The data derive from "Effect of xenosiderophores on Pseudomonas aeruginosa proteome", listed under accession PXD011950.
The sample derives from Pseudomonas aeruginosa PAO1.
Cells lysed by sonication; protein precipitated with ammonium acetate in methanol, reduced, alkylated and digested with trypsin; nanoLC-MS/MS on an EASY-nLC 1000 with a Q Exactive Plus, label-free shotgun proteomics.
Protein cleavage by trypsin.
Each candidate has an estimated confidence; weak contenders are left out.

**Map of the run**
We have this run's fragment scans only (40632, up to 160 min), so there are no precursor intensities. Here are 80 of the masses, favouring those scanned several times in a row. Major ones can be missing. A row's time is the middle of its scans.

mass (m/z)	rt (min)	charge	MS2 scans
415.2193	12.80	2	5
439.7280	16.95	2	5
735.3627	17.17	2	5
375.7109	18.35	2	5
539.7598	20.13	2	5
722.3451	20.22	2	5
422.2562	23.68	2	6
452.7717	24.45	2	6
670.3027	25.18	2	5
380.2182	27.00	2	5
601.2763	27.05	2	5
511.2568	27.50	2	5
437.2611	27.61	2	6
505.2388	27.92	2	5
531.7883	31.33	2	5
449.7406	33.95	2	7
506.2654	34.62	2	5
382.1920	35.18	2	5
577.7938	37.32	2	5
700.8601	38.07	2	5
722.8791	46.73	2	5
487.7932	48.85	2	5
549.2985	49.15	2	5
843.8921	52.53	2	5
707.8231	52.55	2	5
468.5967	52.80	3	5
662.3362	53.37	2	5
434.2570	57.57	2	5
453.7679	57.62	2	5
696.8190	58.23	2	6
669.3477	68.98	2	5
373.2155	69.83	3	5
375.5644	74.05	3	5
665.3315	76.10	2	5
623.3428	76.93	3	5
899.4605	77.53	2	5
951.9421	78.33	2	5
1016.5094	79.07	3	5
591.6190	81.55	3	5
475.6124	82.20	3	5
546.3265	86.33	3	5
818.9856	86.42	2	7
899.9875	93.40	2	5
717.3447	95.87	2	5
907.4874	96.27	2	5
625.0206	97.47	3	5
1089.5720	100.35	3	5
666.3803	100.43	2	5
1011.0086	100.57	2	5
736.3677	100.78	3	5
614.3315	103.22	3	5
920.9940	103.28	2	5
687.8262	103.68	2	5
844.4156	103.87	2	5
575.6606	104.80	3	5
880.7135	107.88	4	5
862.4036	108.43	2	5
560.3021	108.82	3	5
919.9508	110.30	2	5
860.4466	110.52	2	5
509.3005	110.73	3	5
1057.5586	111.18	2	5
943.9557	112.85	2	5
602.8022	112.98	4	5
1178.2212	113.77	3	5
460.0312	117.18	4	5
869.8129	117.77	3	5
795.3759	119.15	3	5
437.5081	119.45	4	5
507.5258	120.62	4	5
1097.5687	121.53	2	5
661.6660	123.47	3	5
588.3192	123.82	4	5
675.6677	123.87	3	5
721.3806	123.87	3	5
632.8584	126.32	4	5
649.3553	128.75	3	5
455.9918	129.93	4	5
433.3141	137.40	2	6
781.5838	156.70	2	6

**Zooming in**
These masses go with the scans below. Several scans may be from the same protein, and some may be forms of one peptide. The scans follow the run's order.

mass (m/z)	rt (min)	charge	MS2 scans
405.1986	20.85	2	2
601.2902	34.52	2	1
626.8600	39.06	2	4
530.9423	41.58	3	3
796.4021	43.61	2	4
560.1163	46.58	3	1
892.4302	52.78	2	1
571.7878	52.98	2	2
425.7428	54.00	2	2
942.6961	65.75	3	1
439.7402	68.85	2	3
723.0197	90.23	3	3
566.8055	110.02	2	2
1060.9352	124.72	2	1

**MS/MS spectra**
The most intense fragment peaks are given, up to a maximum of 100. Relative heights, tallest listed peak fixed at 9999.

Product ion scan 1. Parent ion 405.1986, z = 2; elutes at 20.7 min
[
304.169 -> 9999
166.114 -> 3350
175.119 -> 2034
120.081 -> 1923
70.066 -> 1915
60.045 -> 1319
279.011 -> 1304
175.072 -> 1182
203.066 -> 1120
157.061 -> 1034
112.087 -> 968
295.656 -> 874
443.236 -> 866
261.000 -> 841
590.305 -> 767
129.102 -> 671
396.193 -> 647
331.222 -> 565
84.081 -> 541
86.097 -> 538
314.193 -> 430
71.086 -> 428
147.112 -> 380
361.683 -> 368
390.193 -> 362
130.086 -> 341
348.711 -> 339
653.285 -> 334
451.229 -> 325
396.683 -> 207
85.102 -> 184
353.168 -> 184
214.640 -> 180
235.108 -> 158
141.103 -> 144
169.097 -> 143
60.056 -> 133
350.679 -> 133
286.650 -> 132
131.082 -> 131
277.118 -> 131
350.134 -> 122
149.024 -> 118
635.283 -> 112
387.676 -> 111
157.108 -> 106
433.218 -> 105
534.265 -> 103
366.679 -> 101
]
Proposed peptides: unassigned

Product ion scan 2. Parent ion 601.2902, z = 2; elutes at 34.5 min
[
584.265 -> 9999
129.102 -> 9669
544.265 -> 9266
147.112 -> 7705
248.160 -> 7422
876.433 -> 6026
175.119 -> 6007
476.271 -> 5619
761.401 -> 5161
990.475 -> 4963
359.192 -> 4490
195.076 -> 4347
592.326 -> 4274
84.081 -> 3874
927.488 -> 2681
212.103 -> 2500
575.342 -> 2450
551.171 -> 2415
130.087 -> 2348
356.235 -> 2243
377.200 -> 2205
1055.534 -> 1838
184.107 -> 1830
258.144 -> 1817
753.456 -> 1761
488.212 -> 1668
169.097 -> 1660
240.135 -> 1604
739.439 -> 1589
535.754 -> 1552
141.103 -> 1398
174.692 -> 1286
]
Proposed peptides:
#1 NPNN[Deamidated]GEVVETK - 0.98
Peak labels: y1 (147.11); y2 (248.16); y3 (377.20); y4 (476.27); y5 (575.34); y7 (761.40); y8 (876.43); y9 (990.48); y10²⁺ (544.27); b2 (212.10); y1-H2O (129.10); y1-NH3 (130.09); y3-H2O (359.19); y10-NH3²⁺ (535.75); b2-NH3 (195.08); a2 (184.11); imm K-NH3 (84.08)

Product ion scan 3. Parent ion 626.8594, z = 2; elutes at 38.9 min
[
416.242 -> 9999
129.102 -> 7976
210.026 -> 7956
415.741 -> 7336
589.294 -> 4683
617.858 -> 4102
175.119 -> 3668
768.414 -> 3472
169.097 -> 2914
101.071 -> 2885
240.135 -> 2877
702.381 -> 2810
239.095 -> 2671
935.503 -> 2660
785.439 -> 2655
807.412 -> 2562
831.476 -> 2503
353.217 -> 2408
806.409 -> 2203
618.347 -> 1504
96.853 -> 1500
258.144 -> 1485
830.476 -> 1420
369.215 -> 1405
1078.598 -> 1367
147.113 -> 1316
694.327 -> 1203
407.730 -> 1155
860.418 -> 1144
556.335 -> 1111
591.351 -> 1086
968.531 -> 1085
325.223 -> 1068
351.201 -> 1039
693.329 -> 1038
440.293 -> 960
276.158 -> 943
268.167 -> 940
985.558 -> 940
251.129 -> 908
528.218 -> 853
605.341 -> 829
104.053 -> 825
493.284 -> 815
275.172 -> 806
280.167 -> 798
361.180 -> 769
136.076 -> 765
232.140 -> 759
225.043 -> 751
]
Proposed peptides:
#1 APVTVSAAPQRR - 0.95
Peak labels: y1 (175.12); y4 (556.34); y7 (785.44); y9 (985.56); y9²⁺ (493.28); y11²⁺ (591.35); b2 (169.10); b3 (268.17); b4 (369.22); b11 (1078.60); y7-NH3 (768.41); y9-NH3 (968.53); b4-H2O (351.20); precursor-H2O²⁺ (617.86); precursor-NH3²⁺ (618.35); int(AAP) (240.14); int(VSA) (258.14); imm Q (101.07)

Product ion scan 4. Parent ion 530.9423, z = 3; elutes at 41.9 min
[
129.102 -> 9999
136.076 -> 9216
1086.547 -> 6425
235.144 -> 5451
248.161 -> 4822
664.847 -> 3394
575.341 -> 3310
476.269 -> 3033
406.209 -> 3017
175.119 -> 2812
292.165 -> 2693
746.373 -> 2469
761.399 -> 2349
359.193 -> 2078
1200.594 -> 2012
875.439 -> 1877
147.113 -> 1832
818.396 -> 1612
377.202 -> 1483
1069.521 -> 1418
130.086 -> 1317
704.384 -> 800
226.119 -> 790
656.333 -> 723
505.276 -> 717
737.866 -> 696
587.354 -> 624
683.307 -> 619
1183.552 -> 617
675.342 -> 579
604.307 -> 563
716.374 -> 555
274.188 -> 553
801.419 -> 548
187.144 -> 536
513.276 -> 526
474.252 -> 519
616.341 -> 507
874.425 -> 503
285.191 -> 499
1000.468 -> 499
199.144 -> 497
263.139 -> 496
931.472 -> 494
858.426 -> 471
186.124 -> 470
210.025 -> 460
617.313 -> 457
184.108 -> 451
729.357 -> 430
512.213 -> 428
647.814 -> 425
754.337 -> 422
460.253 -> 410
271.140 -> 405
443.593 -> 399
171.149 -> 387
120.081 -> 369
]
Relative to scan 2, this peptide measures about 389.24 Da heavier. Recurring here: scan 2's y1, y2, y3, y4, y5 and y7.
Proposed peptides:
#1 VYKNPNNGEVVETK - 0.99
Peak labels: y1 (147.11); y2 (248.16); y3 (377.20); y4 (476.27); y5 (575.34); y6 (704.38); y7 (761.40); y8 (875.44); y10 (1086.55); y11 (1200.59); y12²⁺ (664.85); y13²⁺ (746.37); b2 (263.14); b4 (505.28); b6 (716.37); y1-H2O (129.10); y1-NH3 (130.09); y3-H2O (359.19); y8-NH3 (858.43); y10-NH3 (1069.52); y11-NH3 (1183.55); y12-NH3²⁺ (656.33); y13-NH3²⁺ (737.87); a2 (235.14); int(VV-CO) (171.15); int(VV) (199.14); int(YK) (292.17); int(YKN) (406.21); imm Y (136.08)

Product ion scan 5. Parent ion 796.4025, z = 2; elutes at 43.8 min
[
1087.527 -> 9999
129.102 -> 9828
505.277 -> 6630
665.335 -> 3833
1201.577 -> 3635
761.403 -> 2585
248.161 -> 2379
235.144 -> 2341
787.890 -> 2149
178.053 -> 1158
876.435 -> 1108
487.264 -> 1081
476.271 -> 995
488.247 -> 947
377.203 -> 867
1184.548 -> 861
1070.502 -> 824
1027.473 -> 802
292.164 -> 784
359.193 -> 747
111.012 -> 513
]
Compared with scan 4, the neutral mass is about 0.99 Da heavier. Shared peaks include scan 4's b4, y2, y3, y4 and y7. Shifted by that mass, divided by the ion's charge: that scan's y8 to 876.44, y10 to 1087.53, y11 to 1201.58, y12²⁺ to 665.34.
Proposed peptides:
#1 VYKNPNN[Deamidated]GEVVETK - 0.98
Peak labels: y2 (248.16); y3 (377.20); y4 (476.27); y7 (761.40); y8 (876.44); y10 (1087.53); y11 (1201.58); y12²⁺ (665.34); b4 (505.28); y1-H2O (129.10); y3-H2O (359.19); y10-NH3 (1070.50); y11-NH3 (1184.55); b4-H2O (487.26); b4-NH3 (488.25); a2 (235.14); precursor-NH3²⁺ (787.89); int(YK) (292.16)

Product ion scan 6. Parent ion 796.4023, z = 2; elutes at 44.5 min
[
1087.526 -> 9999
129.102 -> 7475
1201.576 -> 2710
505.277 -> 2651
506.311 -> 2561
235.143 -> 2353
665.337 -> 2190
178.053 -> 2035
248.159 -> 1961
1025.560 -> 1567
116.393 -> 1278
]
Same precursor as scan 5. The peaks in common include scan 5's b4, y2, y10, y11 and y12²⁺.
Proposed peptides:
#1 VYKNPNN[Deamidated]GEVVETK - 0.70
#2 VYKNPN[Deamidated]NGEVVETK - 0.15
#3 anything else - 0.15
The fragments leave the site open.
Peak labels, assuming the first: y2 (248.16); y10 (1087.53); y11 (1201.58); y12²⁺ (665.34); b4 (505.28); y1-H2O (129.10); a2 (235.14)

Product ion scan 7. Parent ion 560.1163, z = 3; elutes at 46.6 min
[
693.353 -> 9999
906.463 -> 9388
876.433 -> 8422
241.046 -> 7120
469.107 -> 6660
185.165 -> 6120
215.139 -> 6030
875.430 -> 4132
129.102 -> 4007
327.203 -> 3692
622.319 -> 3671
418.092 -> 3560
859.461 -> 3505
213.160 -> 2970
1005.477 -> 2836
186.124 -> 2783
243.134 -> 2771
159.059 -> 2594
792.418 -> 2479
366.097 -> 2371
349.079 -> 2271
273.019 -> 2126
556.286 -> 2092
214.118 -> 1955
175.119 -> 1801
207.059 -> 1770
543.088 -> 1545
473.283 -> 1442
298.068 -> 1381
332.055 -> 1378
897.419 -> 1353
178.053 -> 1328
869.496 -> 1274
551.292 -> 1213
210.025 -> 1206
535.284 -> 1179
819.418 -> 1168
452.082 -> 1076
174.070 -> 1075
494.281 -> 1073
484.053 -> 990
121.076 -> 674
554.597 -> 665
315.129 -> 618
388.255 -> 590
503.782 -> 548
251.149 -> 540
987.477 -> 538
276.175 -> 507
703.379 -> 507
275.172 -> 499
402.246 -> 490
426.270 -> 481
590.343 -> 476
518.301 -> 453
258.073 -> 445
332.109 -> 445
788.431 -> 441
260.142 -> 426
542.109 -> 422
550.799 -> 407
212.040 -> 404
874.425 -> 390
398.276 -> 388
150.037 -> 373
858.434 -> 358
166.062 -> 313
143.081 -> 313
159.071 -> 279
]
Proposed peptides: unassigned

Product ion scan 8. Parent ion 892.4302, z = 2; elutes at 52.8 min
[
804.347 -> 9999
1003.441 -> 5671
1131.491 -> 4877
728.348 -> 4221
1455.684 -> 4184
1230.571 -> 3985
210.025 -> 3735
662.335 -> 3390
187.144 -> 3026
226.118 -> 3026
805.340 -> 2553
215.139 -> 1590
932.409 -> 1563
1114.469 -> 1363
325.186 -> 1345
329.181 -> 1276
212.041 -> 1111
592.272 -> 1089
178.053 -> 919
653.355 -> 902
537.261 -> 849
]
Proposed peptides:
#1 TLNPQVQAQPDSNESR - 0.99
Peak labels: y5 (592.27); y7 (804.35); y8 (932.41); y9 (1003.44); y10 (1131.49); y11 (1230.57); y13 (1455.68); y13²⁺ (728.35); b2 (215.14); b3 (329.18); b6 (653.36); y10-NH3 (1114.47); b5-NH3 (537.26); a2 (187.14); int(PQ) (226.12); int(LNP) (325.19)

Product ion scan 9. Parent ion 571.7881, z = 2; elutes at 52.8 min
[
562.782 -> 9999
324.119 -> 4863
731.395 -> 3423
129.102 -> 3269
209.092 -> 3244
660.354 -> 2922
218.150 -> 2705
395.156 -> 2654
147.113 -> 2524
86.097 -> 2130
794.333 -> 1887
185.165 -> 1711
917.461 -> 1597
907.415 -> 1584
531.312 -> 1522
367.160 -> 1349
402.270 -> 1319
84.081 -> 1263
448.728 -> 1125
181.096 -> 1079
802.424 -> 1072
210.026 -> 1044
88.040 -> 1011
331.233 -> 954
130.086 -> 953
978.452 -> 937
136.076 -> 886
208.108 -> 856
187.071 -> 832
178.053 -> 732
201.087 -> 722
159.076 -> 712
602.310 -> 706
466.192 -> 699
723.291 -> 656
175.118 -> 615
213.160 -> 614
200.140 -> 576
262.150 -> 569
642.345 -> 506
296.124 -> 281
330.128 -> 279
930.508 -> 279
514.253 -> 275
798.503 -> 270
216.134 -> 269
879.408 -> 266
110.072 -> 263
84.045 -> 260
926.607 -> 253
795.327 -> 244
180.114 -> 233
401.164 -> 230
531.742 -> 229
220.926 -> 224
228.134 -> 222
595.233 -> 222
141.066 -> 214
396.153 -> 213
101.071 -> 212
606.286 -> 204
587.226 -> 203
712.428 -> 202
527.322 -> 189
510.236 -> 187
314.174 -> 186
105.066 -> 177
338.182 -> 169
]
Proposed peptides:
#1 QPDAAEEALAK - 0.99
Peak labels: y1 (147.11); y2 (218.15); y3 (331.23); y4 (402.27); y5 (531.31); y6 (660.35); y7 (731.40); y8 (802.42); y9 (917.46); y1-H2O (129.10); y1-NH3 (130.09); y2-H2O (200.14); y6-H2O (642.35); b2-H2O (208.11); b2-NH3 (209.09); b3-NH3 (324.12); b4-NH3 (395.16); b5-NH3 (466.19); b6-NH3 (595.23); b7-H2O (723.29); b8-H2O (794.33); b9-H2O (907.42); b10-H2O (978.45); a1 (101.07); precursor-H2O²⁺ (562.78); int(DA-CO) (159.08); int(DA) (187.07); int(AE) (201.09); int(AEE) (330.13); int(AAEE) (401.16); imm E-H2O (84.05); imm K-NH3 (84.08); imm L/I (86.10); imm D (88.04)

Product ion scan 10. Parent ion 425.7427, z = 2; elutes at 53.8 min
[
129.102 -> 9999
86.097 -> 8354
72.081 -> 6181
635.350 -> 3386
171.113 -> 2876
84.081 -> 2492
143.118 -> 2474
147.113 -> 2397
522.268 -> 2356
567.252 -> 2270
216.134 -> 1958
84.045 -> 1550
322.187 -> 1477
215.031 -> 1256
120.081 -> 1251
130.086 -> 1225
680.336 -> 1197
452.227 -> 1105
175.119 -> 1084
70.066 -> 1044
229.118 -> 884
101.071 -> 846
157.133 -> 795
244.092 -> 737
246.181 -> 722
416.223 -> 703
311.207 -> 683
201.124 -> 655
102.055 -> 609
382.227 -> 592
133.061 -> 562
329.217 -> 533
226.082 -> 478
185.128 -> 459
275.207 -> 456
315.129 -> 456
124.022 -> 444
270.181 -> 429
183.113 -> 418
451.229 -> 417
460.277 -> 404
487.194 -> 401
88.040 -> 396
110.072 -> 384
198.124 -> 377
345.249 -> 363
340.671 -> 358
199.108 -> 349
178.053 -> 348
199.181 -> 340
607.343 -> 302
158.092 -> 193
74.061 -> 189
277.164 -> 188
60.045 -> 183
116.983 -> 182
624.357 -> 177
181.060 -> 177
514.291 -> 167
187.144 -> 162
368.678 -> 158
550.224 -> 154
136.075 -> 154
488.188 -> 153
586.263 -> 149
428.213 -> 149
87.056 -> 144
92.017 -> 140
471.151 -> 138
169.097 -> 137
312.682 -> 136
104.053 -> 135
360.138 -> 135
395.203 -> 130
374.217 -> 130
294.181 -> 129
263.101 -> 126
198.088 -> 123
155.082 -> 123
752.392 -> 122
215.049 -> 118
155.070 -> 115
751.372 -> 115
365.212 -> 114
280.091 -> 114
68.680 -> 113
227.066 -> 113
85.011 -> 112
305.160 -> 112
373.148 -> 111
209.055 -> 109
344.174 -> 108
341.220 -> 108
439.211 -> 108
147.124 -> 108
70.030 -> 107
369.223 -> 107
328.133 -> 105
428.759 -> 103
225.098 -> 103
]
Proposed peptides:
#1 SKLAEFR - 0.99
Peak labels: y1 (175.12); y2 (322.19); y3 (451.23); y4 (522.27); y5 (635.35); y6²⁺ (382.23); b2 (216.13); b3 (329.22); y1-NH3 (158.09); y2-NH3 (305.16); b2-H2O (198.12); b2-NH3 (199.11); b3-H2O (311.21); a1 (60.05); imm E-H2O (84.05); imm K-NH3 (84.08); imm L/I (86.10); imm E (102.06); imm F (120.08)

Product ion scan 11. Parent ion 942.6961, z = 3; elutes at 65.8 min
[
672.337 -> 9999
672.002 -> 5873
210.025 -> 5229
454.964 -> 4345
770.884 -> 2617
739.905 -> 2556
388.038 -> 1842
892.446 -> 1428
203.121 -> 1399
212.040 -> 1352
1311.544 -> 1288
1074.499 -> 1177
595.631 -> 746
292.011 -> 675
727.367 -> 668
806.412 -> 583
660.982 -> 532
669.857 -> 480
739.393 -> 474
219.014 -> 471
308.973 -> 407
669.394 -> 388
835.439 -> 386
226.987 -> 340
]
Proposed peptides: unknown

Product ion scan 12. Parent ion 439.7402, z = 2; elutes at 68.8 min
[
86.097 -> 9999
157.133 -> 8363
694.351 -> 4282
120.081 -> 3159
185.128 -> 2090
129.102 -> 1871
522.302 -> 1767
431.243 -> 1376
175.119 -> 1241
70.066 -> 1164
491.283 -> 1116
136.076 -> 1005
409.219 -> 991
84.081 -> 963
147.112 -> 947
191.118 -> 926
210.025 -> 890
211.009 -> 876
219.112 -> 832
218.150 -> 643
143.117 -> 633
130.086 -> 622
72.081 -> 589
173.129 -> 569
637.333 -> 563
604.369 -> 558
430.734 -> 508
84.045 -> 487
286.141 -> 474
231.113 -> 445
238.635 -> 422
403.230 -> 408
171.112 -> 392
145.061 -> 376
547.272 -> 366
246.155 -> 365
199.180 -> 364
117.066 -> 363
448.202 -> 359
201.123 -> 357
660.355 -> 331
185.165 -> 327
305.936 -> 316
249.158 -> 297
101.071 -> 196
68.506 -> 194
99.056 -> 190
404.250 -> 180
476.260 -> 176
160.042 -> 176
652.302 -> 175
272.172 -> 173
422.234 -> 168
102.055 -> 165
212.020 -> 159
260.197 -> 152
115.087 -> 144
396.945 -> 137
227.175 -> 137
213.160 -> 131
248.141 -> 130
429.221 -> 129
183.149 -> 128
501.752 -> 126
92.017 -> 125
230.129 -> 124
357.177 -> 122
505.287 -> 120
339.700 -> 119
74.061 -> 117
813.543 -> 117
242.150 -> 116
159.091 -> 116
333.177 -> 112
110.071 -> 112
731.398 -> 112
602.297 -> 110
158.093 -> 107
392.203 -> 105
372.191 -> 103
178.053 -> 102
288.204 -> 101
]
Proposed peptides:
#1 ALGDLYAR - 0.99
Peak labels: y1 (175.12); y2 (246.16); y3 (409.22); y4 (522.30); y5 (637.33); y6 (694.35); b2 (185.13); b3 (242.15); b4 (357.18); y1-NH3 (158.09); a2 (157.13); precursor-H2O²⁺ (430.73); int(LG-CO) (143.12); int(LG) (171.11); int(LGD) (286.14); imm L/I (86.10); imm Y (136.08)

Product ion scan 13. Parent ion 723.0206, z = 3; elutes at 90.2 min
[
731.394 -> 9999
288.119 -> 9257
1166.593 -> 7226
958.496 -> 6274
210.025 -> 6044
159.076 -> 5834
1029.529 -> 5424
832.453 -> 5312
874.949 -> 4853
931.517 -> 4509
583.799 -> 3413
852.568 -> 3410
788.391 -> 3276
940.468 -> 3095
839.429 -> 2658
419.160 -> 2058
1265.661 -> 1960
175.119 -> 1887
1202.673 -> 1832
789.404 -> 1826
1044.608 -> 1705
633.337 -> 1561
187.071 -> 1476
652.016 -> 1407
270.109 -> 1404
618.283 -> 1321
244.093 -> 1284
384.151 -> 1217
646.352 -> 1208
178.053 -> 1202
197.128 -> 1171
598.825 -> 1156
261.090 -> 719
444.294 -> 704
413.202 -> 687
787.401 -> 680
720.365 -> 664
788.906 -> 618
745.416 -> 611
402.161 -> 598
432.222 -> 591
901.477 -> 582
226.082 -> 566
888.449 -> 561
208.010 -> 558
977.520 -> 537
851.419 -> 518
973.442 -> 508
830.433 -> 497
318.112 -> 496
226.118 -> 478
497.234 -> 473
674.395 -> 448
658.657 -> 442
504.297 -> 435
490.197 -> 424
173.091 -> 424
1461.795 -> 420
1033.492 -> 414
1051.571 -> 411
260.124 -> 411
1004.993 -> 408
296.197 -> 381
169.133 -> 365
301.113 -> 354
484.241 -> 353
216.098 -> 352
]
Proposed peptides:
#1 TGEMATDPVVHAGLGLGEQER - 0.99
Peak labels: y1 (175.12); y3 (432.22); y5 (618.28); y7 (788.39); y8 (901.48); y9 (958.50); y10 (1029.53); y11 (1166.59); y11²⁺ (583.80); y12 (1265.66); y12²⁺ (633.34); y14 (1461.80); y14²⁺ (731.39); y15²⁺ (788.91); y16²⁺ (839.43); y17²⁺ (874.95); y18²⁺ (940.47); y19²⁺ (1004.99); y20²⁺ (1033.49); b2 (159.08); b3 (288.12); b4 (419.16); b5 (490.20); y16-H2O²⁺ (830.43); b3-H2O (270.11); a3 (260.12); int(PV-CO) (169.13); int(AT) (173.09); int(GE) (187.07); int(PV) (197.13); int(EM) (261.09); int(PVV) (296.20); int(GEM) (318.11); int(TDPV) (413.20)

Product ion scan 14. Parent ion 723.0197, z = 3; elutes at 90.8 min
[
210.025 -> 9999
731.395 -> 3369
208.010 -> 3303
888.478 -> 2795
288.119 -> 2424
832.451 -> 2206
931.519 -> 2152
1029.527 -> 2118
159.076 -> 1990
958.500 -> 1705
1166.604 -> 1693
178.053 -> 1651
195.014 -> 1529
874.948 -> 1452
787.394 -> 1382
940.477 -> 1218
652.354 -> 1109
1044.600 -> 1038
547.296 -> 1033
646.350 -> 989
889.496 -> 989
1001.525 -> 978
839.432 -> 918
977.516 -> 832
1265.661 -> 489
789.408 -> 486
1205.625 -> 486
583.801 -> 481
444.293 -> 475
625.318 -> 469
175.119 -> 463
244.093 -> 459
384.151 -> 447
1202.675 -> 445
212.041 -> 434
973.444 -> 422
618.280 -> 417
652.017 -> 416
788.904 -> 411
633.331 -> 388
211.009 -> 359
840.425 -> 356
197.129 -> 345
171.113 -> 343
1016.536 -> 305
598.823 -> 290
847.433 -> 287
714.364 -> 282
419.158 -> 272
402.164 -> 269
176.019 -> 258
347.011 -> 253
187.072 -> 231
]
The same precursor as scan 13. Shared peaks include that scan's y11²⁺, y12, y12²⁺, y14²⁺, y15²⁺, y16²⁺, y17²⁺ and y18²⁺.
Proposed peptides:
#1 TGEMATDPVVHAGLGLGEQER - 0.99
Peak labels: y1 (175.12); y5 (618.28); y9 (958.50); y10 (1029.53); y11 (1166.60); y11²⁺ (583.80); y12 (1265.66); y12²⁺ (633.33); y14²⁺ (731.40); y15²⁺ (788.90); y16²⁺ (839.43); y17²⁺ (874.95); y18²⁺ (940.48); b2 (159.08); b3 (288.12); b4 (419.16); y15²⁺ M+1 (789.41)

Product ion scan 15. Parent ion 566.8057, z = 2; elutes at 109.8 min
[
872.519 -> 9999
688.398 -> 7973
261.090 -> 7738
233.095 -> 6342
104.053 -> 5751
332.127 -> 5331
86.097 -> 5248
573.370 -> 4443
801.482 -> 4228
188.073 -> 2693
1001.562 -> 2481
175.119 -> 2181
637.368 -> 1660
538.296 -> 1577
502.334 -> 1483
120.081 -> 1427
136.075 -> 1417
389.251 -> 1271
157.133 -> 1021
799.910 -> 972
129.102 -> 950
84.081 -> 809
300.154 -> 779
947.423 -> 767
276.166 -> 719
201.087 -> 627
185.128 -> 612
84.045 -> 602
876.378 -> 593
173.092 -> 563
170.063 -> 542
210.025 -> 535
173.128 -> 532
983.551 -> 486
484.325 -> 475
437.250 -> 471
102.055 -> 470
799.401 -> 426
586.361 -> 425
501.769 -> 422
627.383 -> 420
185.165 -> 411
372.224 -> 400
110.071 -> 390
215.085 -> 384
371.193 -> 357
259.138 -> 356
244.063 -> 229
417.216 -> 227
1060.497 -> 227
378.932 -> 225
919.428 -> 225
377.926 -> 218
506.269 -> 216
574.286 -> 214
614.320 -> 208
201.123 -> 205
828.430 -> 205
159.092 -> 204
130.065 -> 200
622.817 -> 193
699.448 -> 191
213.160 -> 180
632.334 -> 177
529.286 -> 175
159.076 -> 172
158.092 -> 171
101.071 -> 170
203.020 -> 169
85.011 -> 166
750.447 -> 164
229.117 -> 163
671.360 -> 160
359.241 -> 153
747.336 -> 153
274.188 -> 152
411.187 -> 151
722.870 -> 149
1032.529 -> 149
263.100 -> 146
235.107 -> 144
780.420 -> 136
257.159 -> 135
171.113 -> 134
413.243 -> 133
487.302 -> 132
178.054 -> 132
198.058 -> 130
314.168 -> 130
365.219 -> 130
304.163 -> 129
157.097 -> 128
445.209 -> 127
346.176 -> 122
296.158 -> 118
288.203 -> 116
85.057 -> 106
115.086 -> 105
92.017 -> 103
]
Proposed peptides:
#1 MEALDALLTR - 0.99
Peak labels: y1 (175.12); y2 (276.17); y3 (389.25); y4 (502.33); y5 (573.37); y6 (688.40); y7 (801.48); y8 (872.52); y9 (1001.56); b2 (261.09); b3 (332.13); b4 (445.21); y1-NH3 (158.09); y2-NH3 (259.14); y3-NH3 (372.22); y4-H2O (484.33); y9-H2O (983.55); a2 (233.10); a4 (417.22); int(AL-CO) (157.13); int(EA-CO) (173.09); int(AL) (185.13); int(EA) (201.09); int(LD-CO) (201.12); int(LD) (229.12); int(EAL-H2O) (296.16); int(ALD) (300.15); int(EAL) (314.17); int(ALDA) (371.19); imm E-H2O (84.05); imm L/I (86.10); imm E (102.06); imm M (104.05)

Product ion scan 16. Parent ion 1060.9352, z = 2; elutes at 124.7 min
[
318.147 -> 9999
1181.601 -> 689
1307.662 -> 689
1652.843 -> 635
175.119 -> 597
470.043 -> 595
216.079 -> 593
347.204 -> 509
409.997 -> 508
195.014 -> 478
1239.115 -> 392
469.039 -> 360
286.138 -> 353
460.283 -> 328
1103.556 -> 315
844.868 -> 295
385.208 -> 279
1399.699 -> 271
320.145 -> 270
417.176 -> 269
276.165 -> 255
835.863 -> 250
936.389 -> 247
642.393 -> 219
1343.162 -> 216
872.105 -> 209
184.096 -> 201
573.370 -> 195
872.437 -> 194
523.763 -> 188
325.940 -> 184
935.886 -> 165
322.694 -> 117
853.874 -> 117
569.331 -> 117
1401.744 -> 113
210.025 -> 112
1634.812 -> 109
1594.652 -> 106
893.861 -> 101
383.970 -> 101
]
Proposed peptides: none found

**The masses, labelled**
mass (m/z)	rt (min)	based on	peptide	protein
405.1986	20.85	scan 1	not assigned	-
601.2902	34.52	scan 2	NPNN[Deamidated]GEVVETK	MvaT DNA-binding domain-containing protein (Q9I0H1)
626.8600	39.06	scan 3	APVTVSAAPQRR	MvaT DNA-binding domain-containing protein (Q9I0H1)
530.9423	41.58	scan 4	VYKNPNNGEVVETK	MvaT DNA-binding domain-containing protein (Q9I0H1)
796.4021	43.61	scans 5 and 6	VYKNPNN[Deamidated]GEVVETK	MvaT DNA-binding domain-containing protein (Q9I0H1)
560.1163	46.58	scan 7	not assigned	-
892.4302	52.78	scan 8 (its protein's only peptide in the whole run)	TLNPQVQAQPDSNESR	motB (rests on one peptide)
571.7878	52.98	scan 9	QPDAAEEALAK	Putative NAD(P)H nitroreductase (Q9HZ32)
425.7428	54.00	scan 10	SKLAEFR	MvaT DNA-binding domain-containing protein (Q9I0H1)
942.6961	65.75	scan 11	not assigned	-
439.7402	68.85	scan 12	ALGDLYAR	Putative NAD(P)H nitroreductase (Q9HZ32)
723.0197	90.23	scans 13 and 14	TGEMATDPVVHAGLGLGEQER	Putative NAD(P)H nitroreductase (Q9HZ32)
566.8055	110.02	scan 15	MEALDALLTR	Putative NAD(P)H nitroreductase (Q9HZ32)
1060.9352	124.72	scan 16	not assigned	-

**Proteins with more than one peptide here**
- Scans 2, 3, 4, 5, 6 and 10: 4 peptides of MvaT DNA-binding domain-containing protein (PA2667, Q9I0H1). These scans cover residues 2-8, 62-73 and 79-92 of its 117 residues.
- Scans 9, 12, 13, 14 and 15: 4 peptides of Putative NAD(P)H nitroreductase (PA3208, Q9HZ32). These scans cover residues 1-10, 57-64, 70-80 and 135-155 of its 186 residues.